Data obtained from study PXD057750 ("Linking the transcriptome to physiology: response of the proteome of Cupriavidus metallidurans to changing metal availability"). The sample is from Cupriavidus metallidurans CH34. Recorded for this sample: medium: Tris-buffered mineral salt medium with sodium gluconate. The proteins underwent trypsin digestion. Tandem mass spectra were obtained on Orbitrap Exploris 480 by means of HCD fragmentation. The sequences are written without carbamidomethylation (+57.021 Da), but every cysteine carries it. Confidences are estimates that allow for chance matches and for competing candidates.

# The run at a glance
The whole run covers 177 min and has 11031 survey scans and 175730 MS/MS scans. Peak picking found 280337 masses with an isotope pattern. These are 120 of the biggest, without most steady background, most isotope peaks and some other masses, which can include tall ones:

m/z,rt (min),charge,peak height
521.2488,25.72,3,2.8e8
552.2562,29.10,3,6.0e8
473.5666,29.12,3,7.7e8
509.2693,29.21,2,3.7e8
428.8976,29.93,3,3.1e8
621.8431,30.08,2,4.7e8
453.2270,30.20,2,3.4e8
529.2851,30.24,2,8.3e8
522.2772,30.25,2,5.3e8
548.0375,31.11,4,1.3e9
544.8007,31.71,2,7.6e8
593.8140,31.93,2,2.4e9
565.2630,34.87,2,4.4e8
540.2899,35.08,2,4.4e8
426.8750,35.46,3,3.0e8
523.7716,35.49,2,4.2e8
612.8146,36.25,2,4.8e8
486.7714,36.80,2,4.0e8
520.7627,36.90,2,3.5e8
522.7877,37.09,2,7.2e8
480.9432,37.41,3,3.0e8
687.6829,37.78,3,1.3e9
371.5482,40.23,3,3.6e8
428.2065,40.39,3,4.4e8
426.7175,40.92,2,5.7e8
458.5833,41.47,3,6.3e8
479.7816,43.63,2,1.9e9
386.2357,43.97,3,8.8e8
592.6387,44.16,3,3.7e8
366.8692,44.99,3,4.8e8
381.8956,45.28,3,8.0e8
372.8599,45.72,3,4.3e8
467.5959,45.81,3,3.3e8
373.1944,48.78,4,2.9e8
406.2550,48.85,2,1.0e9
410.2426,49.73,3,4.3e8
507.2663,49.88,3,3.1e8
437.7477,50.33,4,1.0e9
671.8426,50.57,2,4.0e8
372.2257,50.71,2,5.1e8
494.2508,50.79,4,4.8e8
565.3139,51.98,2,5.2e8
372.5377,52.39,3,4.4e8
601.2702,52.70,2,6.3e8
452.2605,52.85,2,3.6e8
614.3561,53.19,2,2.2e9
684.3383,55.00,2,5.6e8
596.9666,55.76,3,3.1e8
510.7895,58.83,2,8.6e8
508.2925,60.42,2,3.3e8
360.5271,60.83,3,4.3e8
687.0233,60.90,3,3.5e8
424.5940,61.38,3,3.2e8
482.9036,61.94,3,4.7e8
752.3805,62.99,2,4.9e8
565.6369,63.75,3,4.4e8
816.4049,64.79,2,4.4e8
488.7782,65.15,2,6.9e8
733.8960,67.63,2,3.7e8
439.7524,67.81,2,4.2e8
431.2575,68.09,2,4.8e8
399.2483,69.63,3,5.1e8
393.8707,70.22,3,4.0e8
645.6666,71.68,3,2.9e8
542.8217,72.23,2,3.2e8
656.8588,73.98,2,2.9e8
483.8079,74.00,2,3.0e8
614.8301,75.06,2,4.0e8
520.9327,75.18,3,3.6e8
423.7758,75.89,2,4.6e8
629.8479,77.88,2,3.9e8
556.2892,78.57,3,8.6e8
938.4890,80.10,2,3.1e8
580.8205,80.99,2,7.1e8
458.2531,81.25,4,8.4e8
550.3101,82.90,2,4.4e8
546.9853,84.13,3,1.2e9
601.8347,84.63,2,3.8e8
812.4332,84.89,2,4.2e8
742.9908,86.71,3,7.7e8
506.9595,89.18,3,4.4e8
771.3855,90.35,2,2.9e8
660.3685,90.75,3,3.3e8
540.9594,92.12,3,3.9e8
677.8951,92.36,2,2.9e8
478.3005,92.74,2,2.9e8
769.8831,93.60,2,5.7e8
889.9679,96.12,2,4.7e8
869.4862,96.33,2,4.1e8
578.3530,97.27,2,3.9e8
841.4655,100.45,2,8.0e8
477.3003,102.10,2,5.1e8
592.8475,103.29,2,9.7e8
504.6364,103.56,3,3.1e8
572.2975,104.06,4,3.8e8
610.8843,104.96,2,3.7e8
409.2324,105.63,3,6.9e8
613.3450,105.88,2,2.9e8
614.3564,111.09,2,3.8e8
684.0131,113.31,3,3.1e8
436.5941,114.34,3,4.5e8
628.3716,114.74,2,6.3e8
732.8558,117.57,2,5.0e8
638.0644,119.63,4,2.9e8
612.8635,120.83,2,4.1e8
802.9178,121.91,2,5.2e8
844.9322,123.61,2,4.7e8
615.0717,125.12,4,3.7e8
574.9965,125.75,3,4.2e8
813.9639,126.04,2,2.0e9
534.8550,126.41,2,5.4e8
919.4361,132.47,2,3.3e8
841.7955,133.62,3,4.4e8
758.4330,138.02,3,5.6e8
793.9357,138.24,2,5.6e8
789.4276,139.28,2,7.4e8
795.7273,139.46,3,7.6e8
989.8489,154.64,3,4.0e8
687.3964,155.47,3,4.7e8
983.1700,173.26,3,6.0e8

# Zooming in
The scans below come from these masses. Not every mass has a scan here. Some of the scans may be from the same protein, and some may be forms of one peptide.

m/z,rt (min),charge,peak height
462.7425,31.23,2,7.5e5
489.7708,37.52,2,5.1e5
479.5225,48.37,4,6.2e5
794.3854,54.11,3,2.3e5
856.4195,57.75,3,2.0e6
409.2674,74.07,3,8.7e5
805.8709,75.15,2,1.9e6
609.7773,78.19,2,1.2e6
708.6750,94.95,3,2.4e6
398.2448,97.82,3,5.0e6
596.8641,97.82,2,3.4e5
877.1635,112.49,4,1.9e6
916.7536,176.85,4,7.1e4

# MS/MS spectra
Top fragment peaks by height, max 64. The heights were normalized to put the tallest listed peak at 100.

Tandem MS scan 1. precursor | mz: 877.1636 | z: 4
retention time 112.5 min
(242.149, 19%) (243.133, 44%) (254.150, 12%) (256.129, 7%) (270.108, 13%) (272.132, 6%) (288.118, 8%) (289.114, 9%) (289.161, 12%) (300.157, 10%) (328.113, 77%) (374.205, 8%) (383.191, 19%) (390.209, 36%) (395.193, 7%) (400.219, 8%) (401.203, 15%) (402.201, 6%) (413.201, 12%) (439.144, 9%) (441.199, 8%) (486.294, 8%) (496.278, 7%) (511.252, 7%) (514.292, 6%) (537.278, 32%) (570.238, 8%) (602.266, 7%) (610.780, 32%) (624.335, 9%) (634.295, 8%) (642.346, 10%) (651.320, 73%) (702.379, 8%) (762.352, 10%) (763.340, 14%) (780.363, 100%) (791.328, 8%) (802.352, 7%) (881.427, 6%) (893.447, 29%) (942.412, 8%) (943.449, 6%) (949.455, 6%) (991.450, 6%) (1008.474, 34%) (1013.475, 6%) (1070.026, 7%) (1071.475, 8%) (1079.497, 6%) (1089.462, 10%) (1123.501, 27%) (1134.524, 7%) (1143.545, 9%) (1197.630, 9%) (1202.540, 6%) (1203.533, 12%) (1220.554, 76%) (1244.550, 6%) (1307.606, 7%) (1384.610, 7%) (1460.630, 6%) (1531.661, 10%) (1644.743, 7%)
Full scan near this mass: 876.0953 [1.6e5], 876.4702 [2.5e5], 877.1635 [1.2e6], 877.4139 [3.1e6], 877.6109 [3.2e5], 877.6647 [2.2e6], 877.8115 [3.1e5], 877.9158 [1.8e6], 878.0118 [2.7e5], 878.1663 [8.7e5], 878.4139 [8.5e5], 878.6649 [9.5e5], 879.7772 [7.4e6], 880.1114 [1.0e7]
Ion assignments: 780.363 y6+, 328.113 int(PDD), 1220.554 y10+, 651.320 y5+, 243.133 b2+, 390.209 y3+, 1008.474 y8+, 610.780 y10++, 537.278 y4+, 893.447 y7+, 1123.501 y9+, 383.191 b4-H2O+, 242.149 int(LQ), 401.203 b4+, 763.340 y6-NH3+, 270.108 int(EGT-H2O), 289.161 y2+, 1203.533 y10-NH3+, 300.157 b3+, 642.346 b6+, 762.352 y6-H2O+, 1197.630 b11+, 1143.545 b20++, 624.335 b6-H2O+, 288.118 int(EGT), 400.219 int(GTLQ), 634.295 y5-NH3+, 486.294 a5+, 441.199 int(PDDI), 570.238 int(PDDIE), 602.266 y10-NH3++, 496.278 b5-H2O+, 1070.026 b19-H2O++, 802.352 int(PHYQFE), 991.450 y8-NH3+, 272.132 y2-NH3+, 1202.540 y10-H2O+, 514.292 b5+
What it could be: {"LEGTLQIASFHPHYQFEGTEPDDIENFTNR": "almost certain"}
Source protein: DUF1415 domain-containing protein (Rmet_0870, Q1LQ20)

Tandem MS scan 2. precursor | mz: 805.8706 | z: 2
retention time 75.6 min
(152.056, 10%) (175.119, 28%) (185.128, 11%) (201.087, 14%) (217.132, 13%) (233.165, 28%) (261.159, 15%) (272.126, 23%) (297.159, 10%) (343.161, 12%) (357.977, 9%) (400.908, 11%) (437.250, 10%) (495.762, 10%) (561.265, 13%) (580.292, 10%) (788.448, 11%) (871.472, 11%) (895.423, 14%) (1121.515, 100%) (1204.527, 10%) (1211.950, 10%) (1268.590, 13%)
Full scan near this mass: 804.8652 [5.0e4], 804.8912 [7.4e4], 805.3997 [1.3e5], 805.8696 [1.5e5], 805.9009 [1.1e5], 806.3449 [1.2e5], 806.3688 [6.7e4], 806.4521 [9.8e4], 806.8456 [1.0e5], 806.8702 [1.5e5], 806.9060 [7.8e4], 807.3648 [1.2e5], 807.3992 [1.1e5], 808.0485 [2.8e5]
Ion assignments: 1121.515 y9+, 175.119 y1+, 272.126 b3+, 895.423 y7+, 201.087 int(AE), 1268.590 y10+, 561.265 y9++, 343.161 b4+
What it could be: {"AAEAFPEAEDIYER": "highly likely"}
Source protein: DUF1415 domain-containing protein (Rmet_0870, Q1LQ20)

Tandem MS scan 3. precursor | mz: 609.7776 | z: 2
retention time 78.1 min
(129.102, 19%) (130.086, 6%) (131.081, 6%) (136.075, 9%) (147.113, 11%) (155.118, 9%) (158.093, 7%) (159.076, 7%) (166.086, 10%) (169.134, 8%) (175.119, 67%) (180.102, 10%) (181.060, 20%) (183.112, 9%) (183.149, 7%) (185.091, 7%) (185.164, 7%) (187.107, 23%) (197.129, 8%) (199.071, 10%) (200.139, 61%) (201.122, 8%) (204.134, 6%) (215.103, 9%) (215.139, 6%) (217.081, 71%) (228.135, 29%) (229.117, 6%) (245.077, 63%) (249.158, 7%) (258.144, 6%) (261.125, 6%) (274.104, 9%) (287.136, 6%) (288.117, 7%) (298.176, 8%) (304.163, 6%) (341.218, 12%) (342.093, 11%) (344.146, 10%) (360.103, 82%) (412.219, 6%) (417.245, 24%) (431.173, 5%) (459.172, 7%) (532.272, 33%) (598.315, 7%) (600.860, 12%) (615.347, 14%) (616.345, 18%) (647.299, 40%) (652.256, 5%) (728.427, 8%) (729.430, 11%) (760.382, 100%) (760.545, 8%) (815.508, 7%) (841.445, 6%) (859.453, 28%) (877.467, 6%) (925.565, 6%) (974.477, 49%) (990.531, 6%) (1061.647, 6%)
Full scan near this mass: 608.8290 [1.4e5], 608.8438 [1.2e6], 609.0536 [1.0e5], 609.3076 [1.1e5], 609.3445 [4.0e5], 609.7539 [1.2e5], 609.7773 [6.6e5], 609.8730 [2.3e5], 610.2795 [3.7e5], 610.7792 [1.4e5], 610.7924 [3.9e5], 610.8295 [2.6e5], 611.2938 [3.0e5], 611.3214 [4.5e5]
Ion assignments: 760.382 y6+, 360.103 b3+, 217.081 a2+, 175.119 y1+, 245.077 b2+, 974.477 y8+, 647.299 y5+, 532.272 y4+, 859.453 y7+, 417.245 y3+, 187.107 int(DV-CO), 342.093 b3-H2O+, 344.146 int(EDV), 215.103 int(DV), 201.122 int(LD-CO), 158.093 y1-NH3+, 459.172 b4+, 304.163 y2+, 287.136 y2-NH3+, 841.445 y7-H2O+, 229.117 int(LD)
What it could be: {"DEDVLDDLER": "almost certain"}
Source protein: DUF1415 domain-containing protein (Rmet_0870, Q1LQ20)

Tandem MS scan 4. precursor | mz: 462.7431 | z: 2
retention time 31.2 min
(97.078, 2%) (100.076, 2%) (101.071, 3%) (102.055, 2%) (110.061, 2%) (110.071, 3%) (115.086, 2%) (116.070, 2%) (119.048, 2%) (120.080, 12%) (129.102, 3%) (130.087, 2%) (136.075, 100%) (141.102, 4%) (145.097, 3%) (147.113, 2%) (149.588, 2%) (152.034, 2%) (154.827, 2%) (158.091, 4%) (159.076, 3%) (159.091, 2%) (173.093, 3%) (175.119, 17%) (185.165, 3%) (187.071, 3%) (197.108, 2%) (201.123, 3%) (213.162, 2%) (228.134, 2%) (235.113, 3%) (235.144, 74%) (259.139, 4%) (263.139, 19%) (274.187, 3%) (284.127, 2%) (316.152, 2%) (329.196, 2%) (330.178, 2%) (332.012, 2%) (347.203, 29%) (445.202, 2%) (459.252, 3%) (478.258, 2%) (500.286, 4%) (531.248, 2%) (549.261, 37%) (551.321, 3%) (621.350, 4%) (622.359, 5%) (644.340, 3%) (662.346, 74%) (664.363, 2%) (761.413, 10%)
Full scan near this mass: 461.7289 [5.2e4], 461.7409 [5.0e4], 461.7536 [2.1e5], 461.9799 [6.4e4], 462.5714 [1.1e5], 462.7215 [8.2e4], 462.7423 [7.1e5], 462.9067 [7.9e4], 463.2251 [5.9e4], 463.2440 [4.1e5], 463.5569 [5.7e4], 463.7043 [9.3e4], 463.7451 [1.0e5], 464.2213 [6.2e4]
Ion assignments: 136.075 immonium Y, 662.346 y6+, 235.144 a2+, 549.261 y5+, 347.203 y3+, 263.139 b2+, 175.119 y1+, 761.413 y7+, 259.139 y2-NH3+, 158.091 y1-NH3+, 173.093 int(AT), 201.123 int(IS), 145.097 int(AT-CO), 185.165 int(VI-CO), 644.340 y6-H2O+, 187.071 int(DA), 159.076 int(DA-CO), 329.196 y3-H2O+, 445.202 y4-NH3+, 330.178 y3-NH3+, 316.152 int(ISD), 213.162 int(VI), 531.248 y5-H2O+
What it could be: {"YVISDATR": "almost certain"}
Source protein: DUF1415 domain-containing protein (Rmet_0870, Q1LQ20)

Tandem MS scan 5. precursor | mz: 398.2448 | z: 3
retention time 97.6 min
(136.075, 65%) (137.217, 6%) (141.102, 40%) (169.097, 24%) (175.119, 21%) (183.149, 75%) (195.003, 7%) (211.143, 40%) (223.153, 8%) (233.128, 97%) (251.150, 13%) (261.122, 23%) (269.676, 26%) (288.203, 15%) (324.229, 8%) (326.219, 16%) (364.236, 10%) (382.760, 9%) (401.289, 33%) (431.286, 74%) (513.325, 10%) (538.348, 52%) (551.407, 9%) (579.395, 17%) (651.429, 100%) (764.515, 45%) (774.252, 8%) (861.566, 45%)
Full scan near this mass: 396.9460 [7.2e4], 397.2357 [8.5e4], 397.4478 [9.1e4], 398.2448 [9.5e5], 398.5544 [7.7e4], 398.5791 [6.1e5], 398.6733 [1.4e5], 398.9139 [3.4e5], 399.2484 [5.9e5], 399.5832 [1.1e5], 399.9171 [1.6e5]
Ion assignments: 651.429 y5+, 233.128 int(PY-CO), 183.149 int(PI-CO), 431.286 y7++, 136.075 immonium Y, 538.348 y4+, 764.515 y6+, 861.566 y7+, 211.143 int(PI), 141.102 a2+, 401.289 y3+, 269.676 y4++, 169.097 b2+, 261.122 int(PY), 175.119 y1+, 326.219 y5++, 288.203 y2+, 251.150 int(LH), 364.236 int(ILH), 382.760 y6++, 324.229 int(PIL), 223.153 int(LH-CO)
What it could be: {"APYPILHLLR": "almost certain"}
Source protein: DUF1415 domain-containing protein (Rmet_0870, Q1LQ20)

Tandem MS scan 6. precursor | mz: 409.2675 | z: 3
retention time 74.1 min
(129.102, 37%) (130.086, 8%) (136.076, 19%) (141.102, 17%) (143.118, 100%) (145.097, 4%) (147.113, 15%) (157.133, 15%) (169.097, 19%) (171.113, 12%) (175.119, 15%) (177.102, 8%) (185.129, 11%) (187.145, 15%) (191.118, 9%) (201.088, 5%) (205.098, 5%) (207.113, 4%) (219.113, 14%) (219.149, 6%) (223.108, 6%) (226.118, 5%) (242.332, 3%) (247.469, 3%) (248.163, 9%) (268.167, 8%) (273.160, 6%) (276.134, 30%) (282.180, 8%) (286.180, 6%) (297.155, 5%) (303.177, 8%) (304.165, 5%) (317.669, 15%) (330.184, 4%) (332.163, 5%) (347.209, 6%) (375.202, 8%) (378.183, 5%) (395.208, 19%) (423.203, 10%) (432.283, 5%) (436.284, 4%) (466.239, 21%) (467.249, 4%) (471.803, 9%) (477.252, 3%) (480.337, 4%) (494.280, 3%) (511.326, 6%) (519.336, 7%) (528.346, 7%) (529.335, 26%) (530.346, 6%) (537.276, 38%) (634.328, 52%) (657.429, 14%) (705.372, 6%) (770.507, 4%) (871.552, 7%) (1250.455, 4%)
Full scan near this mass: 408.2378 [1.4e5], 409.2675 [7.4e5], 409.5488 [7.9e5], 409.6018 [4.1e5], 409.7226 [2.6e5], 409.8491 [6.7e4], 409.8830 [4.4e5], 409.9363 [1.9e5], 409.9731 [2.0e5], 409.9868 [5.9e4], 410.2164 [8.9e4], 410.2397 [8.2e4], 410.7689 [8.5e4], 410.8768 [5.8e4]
Ion assignments: 143.118 a2+, 129.102 y1-H2O+, 529.335 y5+, 147.113 y1+, 657.429 y6+, 171.113 b2+, 471.803 y9++, 248.163 y2+, 130.086 y1-NH3+, 282.180 int(PAL), 519.336 y10-H2O++, 528.346 y10++, 511.326 y5-H2O+, 432.283 y4+, 436.284 y8++, 770.507 y7+
What it could be: {"GILATIKPALTK": "almost certain"}
Source protein: ATP-binding region, ATPase-like protein (Rmet_3356, Q1LHZ8)

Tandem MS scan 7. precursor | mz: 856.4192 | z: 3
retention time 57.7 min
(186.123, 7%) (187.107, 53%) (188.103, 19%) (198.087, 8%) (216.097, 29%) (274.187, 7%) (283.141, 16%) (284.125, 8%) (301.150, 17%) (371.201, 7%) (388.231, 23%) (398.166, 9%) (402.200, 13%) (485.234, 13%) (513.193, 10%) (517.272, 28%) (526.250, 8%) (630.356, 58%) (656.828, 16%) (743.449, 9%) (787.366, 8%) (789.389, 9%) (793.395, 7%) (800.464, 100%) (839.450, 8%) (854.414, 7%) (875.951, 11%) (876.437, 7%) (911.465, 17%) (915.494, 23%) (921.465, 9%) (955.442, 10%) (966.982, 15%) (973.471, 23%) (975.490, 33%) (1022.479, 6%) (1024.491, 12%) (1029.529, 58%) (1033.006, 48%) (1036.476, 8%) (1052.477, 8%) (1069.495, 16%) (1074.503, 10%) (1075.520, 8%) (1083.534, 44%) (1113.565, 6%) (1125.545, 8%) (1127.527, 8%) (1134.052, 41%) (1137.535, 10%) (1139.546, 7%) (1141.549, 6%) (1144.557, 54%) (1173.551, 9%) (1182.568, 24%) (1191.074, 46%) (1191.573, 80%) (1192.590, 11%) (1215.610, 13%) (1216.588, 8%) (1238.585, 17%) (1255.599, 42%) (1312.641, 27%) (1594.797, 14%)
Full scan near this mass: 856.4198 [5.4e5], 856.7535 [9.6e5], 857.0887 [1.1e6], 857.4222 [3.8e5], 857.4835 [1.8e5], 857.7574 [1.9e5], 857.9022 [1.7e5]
Ion assignments: 800.464 y7+, 1191.573 y22++ isotope, 630.356 y5+, 1029.529 y9+, 1144.557 y10+, 187.107 b2+, 1033.006 y19++, 1191.074 y22++, 1083.534 y20++, 1255.599 b12+, 1134.052 y21++, 975.490 y18++, 216.097 int(NT), 517.272 y4+, 1312.641 y12+, 1182.568 y22-NH3++, 973.471 b9+, 915.494 y8+, 388.231 y3+, 188.103 int(NT-CO), 301.150 b3+, 911.465 y17++, 1238.585 b12-NH3+, 656.828 y12++, 283.141 b3-H2O+, 966.982 y18-NH3++, 1594.797 y15+, 1215.610 y11+, 402.200 b4+, 485.234 b5-H2O+, 1024.491 y19-NH3++, 875.951 y16++, 513.193 int(PADND), 398.166 int(NPAD), 789.389 y15-NH3++, 743.449 y6+, 284.125 b3-NH3+, 1127.527 y10-NH3+, 198.087 int(NT-H2O), 1125.545 y21-NH3++, 371.201 y3-NH3+, 274.187 y2+, 1141.549 b11+, 1113.565 a11+
What it could be: {"SVNTTDQARPANPADNDGIIENVR": "almost certain"}
Source protein: DUF1415 domain-containing protein (Rmet_0870, Q1LQ20)

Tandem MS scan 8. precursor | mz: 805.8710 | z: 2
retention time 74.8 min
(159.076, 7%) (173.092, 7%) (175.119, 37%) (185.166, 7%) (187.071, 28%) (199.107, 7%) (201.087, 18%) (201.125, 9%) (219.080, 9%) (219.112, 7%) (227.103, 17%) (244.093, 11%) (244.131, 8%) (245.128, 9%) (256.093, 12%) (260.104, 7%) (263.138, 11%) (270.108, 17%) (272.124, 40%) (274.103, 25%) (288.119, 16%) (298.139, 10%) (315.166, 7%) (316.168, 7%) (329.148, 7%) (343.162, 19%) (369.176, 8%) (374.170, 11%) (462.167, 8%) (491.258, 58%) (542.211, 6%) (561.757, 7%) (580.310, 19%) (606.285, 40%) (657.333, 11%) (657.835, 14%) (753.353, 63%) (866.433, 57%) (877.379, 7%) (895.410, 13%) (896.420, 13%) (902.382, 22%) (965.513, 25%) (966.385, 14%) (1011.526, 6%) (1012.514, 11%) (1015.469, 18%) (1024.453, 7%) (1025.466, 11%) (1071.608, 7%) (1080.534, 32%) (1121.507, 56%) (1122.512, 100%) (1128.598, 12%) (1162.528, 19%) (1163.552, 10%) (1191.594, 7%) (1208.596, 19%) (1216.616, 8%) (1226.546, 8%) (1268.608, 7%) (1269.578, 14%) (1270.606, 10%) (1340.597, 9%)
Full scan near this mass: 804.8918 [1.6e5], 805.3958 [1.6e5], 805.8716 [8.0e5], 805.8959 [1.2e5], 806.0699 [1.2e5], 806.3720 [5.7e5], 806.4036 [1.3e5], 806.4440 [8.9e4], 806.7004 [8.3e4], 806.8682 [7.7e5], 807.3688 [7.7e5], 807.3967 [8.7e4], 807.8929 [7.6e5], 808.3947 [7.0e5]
The same precursor as scan 2. The peaks in common include scan 2's b3+, b4+, y1+, y7+ and y9+.
Ion assignments: 1121.507 y9+, 272.124 b3+, 175.119 y1+, 343.162 b4+, 580.310 y4+, 896.420 y7+ isotope, 895.410 y7+, 244.131 a3+, 1024.453 y8+, 315.166 a4+
What it could be: {"AAEAFPEAEDIYER": "almost certain"}
Source protein: DUF1415 domain-containing protein (Rmet_0870, Q1LQ20)

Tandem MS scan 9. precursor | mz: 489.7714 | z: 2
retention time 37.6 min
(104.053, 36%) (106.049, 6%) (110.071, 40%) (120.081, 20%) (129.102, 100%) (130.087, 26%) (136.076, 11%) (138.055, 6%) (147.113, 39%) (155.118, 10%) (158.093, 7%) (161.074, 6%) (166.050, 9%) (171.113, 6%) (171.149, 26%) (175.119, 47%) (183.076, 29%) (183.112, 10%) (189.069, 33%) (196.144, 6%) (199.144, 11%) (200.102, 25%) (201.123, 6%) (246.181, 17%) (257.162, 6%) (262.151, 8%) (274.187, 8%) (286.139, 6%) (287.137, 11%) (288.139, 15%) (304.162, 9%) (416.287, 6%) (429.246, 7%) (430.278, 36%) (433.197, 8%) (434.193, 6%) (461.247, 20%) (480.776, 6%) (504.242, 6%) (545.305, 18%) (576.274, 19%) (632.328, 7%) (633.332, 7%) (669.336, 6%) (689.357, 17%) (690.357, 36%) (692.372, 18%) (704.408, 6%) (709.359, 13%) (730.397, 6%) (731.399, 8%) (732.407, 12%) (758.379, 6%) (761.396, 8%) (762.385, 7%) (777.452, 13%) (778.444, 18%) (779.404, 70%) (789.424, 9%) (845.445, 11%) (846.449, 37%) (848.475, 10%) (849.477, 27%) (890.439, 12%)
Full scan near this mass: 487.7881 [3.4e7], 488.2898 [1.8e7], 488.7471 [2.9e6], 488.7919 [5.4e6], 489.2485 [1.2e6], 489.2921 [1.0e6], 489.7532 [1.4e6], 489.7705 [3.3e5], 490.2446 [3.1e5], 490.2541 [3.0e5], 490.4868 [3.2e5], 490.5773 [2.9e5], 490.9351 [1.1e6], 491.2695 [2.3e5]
Ion assignments: 175.119 y1+, 171.149 a2+, 120.081 immonium F, 709.359 y7+, 199.144 b2+, 262.151 y2+, 158.093 y1-NH3+, 762.385 y8-H2O+, 480.776 parent-H2O++
What it could be: {"VVASFAAASR": "about even"}
Source protein: NADH:ubiquinone oxidoreductase, membrane subunit L (nuoL, Q1LPV2), if the peptide is right

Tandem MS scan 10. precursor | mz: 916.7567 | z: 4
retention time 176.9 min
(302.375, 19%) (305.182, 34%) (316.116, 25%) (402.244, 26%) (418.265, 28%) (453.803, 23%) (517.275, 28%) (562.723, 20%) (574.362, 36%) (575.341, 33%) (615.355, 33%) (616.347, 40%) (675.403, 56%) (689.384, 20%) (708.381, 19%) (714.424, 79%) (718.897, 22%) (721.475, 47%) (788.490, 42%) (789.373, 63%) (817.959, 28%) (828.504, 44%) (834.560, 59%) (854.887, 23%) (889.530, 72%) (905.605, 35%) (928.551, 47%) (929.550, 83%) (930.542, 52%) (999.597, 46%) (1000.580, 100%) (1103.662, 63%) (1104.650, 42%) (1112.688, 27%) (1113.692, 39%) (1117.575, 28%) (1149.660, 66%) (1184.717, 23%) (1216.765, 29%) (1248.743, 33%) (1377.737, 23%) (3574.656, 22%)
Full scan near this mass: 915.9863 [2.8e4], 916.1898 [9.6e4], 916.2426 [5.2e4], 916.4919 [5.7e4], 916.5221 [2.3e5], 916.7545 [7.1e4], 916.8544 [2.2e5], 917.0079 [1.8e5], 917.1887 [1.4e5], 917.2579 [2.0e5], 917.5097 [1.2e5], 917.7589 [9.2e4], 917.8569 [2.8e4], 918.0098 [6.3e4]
Ion assignments: 889.530 y9+, 1103.662 y11+, 789.373 b13++, 675.403 y7+, 828.504 y16-NH3++, 788.490 y8+, 574.362 y6+, 305.182 y3+, 1216.765 y12+, 418.265 y4+, 854.887 b14++
What it could be: {"YLQSGYIYHYAFAMIIGMLVLLTLTITGVIGTK": "highly likely"}
Source protein: NADH:ubiquinone oxidoreductase, membrane subunit L (nuoL, Q1LPV2)
Looks chimeric with: AGRPLLIIAEDVEGEALATLVVNNIR, charge 3, m/z 916.19; its peaks: 402.244 y3+, 615.355 y5+, 714.424 y6+, 721.475 b7+, 834.560 b8+, 928.551 y8+, 999.597 y9+, 1149.660 b11+

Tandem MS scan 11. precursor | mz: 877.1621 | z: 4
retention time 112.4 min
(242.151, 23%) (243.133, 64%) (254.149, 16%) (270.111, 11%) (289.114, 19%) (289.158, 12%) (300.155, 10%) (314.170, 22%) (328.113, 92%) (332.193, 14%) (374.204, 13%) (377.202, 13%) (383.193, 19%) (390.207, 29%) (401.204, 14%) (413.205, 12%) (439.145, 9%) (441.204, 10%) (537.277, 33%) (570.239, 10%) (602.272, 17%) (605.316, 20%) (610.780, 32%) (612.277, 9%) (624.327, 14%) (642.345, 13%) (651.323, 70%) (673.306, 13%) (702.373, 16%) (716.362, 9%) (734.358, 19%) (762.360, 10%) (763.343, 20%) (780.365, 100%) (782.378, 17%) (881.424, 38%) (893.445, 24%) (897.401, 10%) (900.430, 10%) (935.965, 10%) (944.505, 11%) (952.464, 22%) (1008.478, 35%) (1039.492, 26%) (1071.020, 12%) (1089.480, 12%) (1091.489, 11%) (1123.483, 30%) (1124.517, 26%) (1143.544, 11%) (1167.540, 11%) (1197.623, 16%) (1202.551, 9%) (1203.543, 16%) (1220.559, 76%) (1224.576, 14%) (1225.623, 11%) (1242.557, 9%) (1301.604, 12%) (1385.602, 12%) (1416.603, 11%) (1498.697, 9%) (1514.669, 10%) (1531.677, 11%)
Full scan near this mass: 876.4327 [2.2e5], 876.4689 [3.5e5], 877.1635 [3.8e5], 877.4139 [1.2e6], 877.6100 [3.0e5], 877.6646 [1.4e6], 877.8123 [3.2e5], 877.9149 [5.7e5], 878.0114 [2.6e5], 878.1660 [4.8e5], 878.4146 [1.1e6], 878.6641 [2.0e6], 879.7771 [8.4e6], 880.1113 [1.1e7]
Same precursor as scan 1 and at about the same time. Recurring here: scan 1's y4+, y5+, y6+, y7+, y8+, y9+, y10+ and y10++.
Ion assignments: 780.365 y6+, 328.113 int(PDD), 1220.559 y10+, 651.323 y5+, 243.133 b2+, 1008.478 y8+, 537.277 y4+, 610.780 y10++, 1123.483 y9+, 390.207 y3+, 1039.492 b27+++, 893.445 y7+, 242.151 int(LQ), 763.343 y6-NH3+, 383.193 b4-H2O+, 602.272 y10-NH3++, 1203.543 y10-NH3+, 1197.623 b11+, 624.327 b6-H2O+, 401.204 b4+, 673.306 int(PHYQF), 642.345 b6+, 289.158 y2+, 1143.544 b20++, 762.360 y6-H2O+, 300.155 b3+, 570.239 int(PDDIE), 716.362 b13++, 1202.551 y10-H2O+
What it could be: {"LEGTLQIASFHPHYQFEGTEPDDIENFTNR": "almost certain"}
Source protein: DUF1415 domain-containing protein (Rmet_0870, Q1LQ20)

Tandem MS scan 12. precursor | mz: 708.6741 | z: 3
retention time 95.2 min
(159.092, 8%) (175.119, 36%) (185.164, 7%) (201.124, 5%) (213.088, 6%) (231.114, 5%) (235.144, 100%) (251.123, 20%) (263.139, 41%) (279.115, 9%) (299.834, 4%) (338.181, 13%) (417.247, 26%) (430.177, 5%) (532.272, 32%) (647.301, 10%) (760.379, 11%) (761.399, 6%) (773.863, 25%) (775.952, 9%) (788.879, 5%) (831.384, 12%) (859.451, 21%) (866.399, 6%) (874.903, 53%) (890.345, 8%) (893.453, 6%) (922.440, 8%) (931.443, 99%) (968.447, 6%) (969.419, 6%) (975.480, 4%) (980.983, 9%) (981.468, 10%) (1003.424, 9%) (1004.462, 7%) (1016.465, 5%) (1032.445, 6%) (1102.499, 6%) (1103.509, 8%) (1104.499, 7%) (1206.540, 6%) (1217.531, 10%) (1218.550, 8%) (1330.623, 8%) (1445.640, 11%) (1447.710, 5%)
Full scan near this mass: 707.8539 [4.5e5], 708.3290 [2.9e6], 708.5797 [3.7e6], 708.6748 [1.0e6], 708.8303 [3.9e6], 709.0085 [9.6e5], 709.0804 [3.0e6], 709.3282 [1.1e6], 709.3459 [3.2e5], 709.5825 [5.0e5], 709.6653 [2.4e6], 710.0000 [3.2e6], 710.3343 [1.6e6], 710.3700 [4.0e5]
Against scan 3, this peptide measures about 905.46 Da heavier. Recurring here: that scan's y1+, y3+, y4+, y5+, y6+ and y7+.
Ion assignments: 235.144 a2+, 931.443 y16++, 874.903 y15++, 263.139 b2+, 175.119 y1+, 532.272 y4+, 417.247 y3+, 773.863 y13++, 859.451 y7+, 831.384 y14++, 760.379 y6+, 647.301 y5+, 980.983 y17++, 922.440 y16-H2O++, 1103.509 y9+, 1218.550 y10+, 1004.462 b9-NH3+, 866.399 y15-NH3++, 201.124 int(IS)
What it could be: {"YVISDATRDEDVLDDLER": "almost certain"}
Source protein: DUF1415 domain-containing protein (Rmet_0870, Q1LQ20)

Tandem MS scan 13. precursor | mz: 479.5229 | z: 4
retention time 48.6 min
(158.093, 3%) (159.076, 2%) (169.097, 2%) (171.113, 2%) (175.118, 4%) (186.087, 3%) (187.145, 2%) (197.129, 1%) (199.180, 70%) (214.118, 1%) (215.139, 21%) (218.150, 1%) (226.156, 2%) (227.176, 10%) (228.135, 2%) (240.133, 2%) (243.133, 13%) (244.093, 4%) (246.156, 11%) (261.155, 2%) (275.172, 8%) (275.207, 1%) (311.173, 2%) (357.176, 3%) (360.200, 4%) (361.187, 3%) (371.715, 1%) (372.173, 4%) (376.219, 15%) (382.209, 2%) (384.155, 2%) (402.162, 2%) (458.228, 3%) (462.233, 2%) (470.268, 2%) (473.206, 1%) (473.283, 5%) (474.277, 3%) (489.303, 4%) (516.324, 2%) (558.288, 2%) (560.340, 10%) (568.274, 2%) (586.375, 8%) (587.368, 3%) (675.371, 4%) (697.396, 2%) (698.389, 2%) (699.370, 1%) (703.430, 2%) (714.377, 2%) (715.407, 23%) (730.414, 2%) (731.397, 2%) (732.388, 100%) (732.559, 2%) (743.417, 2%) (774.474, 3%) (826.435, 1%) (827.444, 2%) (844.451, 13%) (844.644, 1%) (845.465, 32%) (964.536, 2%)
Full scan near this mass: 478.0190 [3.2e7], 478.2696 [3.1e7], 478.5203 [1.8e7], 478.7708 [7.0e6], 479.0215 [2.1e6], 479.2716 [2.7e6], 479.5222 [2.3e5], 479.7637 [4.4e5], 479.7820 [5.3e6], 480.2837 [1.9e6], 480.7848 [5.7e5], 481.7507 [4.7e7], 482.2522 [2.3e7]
Ion assignments: -
What it could be: no reliable match
Part of the spectrum fits: IIGDAITGAK, charge 2, m/z 479.78; its peaks: 218.150 y2+, 227.176 b2+, 275.172 y3+, 376.219 y4+, 489.303 y5+, 560.340 y6+, 675.371 y7+, 732.388 y8+

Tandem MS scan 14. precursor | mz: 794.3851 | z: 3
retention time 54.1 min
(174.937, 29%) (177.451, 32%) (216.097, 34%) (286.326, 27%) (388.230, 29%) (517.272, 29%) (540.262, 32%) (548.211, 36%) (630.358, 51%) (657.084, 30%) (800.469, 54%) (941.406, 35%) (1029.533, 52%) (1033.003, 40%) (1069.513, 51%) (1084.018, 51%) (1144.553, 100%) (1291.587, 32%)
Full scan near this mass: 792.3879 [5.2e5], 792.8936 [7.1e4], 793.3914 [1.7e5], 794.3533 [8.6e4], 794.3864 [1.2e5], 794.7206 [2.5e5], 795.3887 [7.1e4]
Compared with scan 7, the neutral mass is about 186.10 Da lighter. Recurring here: scan 7's y3+, y4+, y5+, y7+, y9+, y10+ and y19++. Shifted by that mass: scan 7's b4+ to 216.097 (b2+ here), b12+ to 1069.513 (b10+ here).
Ion assignments: 1144.553 y10+, 800.469 y7+, 1029.533 y9+, 1069.513 b10+, 630.358 y5+, 1033.003 y19++, 216.097 b2+, 388.230 y3+, 517.272 y4+
What it could be: {"NTTDQARPANPADNDGIIENVR": "highly likely"}
Source protein: DUF1415 domain-containing protein (Rmet_0870, Q1LQ20)

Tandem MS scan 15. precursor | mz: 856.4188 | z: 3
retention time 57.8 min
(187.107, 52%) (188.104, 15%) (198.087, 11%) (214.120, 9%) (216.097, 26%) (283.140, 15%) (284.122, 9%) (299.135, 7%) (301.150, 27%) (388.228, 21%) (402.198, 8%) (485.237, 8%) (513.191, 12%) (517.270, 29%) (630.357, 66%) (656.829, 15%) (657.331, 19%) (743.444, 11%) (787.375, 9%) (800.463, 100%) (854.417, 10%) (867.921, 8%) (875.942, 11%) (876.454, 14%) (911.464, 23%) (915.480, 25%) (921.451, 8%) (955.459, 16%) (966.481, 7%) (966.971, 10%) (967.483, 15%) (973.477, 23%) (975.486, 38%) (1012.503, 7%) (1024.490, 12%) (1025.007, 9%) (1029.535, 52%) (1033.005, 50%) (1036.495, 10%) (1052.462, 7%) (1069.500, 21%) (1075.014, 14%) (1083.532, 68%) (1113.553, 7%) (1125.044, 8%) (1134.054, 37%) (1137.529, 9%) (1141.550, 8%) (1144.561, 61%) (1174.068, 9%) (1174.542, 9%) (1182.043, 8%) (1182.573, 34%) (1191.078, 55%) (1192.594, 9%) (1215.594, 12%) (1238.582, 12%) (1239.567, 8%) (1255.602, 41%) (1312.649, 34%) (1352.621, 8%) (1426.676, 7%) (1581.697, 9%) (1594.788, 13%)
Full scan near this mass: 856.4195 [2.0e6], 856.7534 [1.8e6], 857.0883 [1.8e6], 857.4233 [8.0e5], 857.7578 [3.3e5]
The same precursor as scan 7 and at about the same time. The peaks in common include scan 7's y15+, y16++, y17++, y18++, y19++, y20++, y21++ and y22++.
Ion assignments: 800.463 y7+, 1083.532 y20++, 630.357 y5+, 1144.561 y10+, 1191.078 y22++, 187.107 b2+, 1029.535 y9+, 1033.005 y19++, 1255.602 b12+, 975.486 y18++, 1134.054 y21++, 1182.573 y22-NH3++, 1312.649 y12+, 517.270 y4+, 301.150 b3+, 216.097 int(NT), 915.480 y8+, 973.477 b9+, 911.464 y17++, 388.228 y3+, 657.331 y12++ isotope, 955.459 b9-H2O+, 188.104 int(NT-CO), 656.829 y12++, 283.140 b3-H2O+, 1075.014 y20-NH3++, 1594.788 y15+, 513.191 int(PADND), 1238.582 b12-NH3+, 1215.594 y11+, 1024.490 y19-NH3++, 743.444 y6+, 198.087 int(NT-H2O), 875.942 y16++, 966.971 y18-NH3++, 284.122 b3-NH3+, 214.120 int(VN), 1141.550 b11+, 402.198 b4+, 485.237 b5-H2O+, 1125.044 y21-H2O++, 1426.676 y13+, 1012.503 y9-NH3+, 966.481 y18-H2O++
What it could be: {"SVNTTDQARPANPADNDGIIENVR": "almost certain"}
Source protein: DUF1415 domain-containing protein (Rmet_0870, Q1LQ20)

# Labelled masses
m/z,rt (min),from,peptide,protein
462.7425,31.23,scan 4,YVISDATR,DUF1415 domain-containing protein (Q1LQ20)
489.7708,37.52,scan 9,VVASFAAASR (uncertain),"nuoL, if the peptide is right"
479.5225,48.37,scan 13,not assigned,-
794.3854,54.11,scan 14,NTTDQARPANPADNDGIIENVR,DUF1415 domain-containing protein (Q1LQ20)
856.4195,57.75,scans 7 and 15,SVNTTDQARPANPADNDGIIENVR,DUF1415 domain-containing protein (Q1LQ20)
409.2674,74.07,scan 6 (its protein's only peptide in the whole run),GILATIKPALTK,"ATP-binding region, ATPase-like protein (Q1LHZ8) (rests on one peptide)"
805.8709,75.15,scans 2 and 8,AAEAFPEAEDIYER,DUF1415 domain-containing protein (Q1LQ20)
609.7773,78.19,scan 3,DEDVLDDLER,DUF1415 domain-containing protein (Q1LQ20)
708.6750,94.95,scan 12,YVISDATRDEDVLDDLER,DUF1415 domain-containing protein (Q1LQ20)
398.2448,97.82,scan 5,APYPILHLLR,DUF1415 domain-containing protein (Q1LQ20)
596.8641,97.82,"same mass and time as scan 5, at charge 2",APYPILHLLR,DUF1415 domain-containing protein (Q1LQ20)
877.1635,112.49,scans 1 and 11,LEGTLQIASFHPHYQFEGTEPDDIENFTNR,DUF1415 domain-containing protein (Q1LQ20)
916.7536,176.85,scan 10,YLQSGYIYHYAFAMIIGMLVLLTLTITGVIGTK,nuoL

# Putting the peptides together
- Scans 1, 2, 3, 4, 5, 7, 8, 11, 12, 14 and 15: 8 peptides of DUF1415 domain-containing protein (Rmet_0870, Q1LQ20). These scans cover residues 2-25, 52-69, 115-154 and 161-174 of its 197 residues.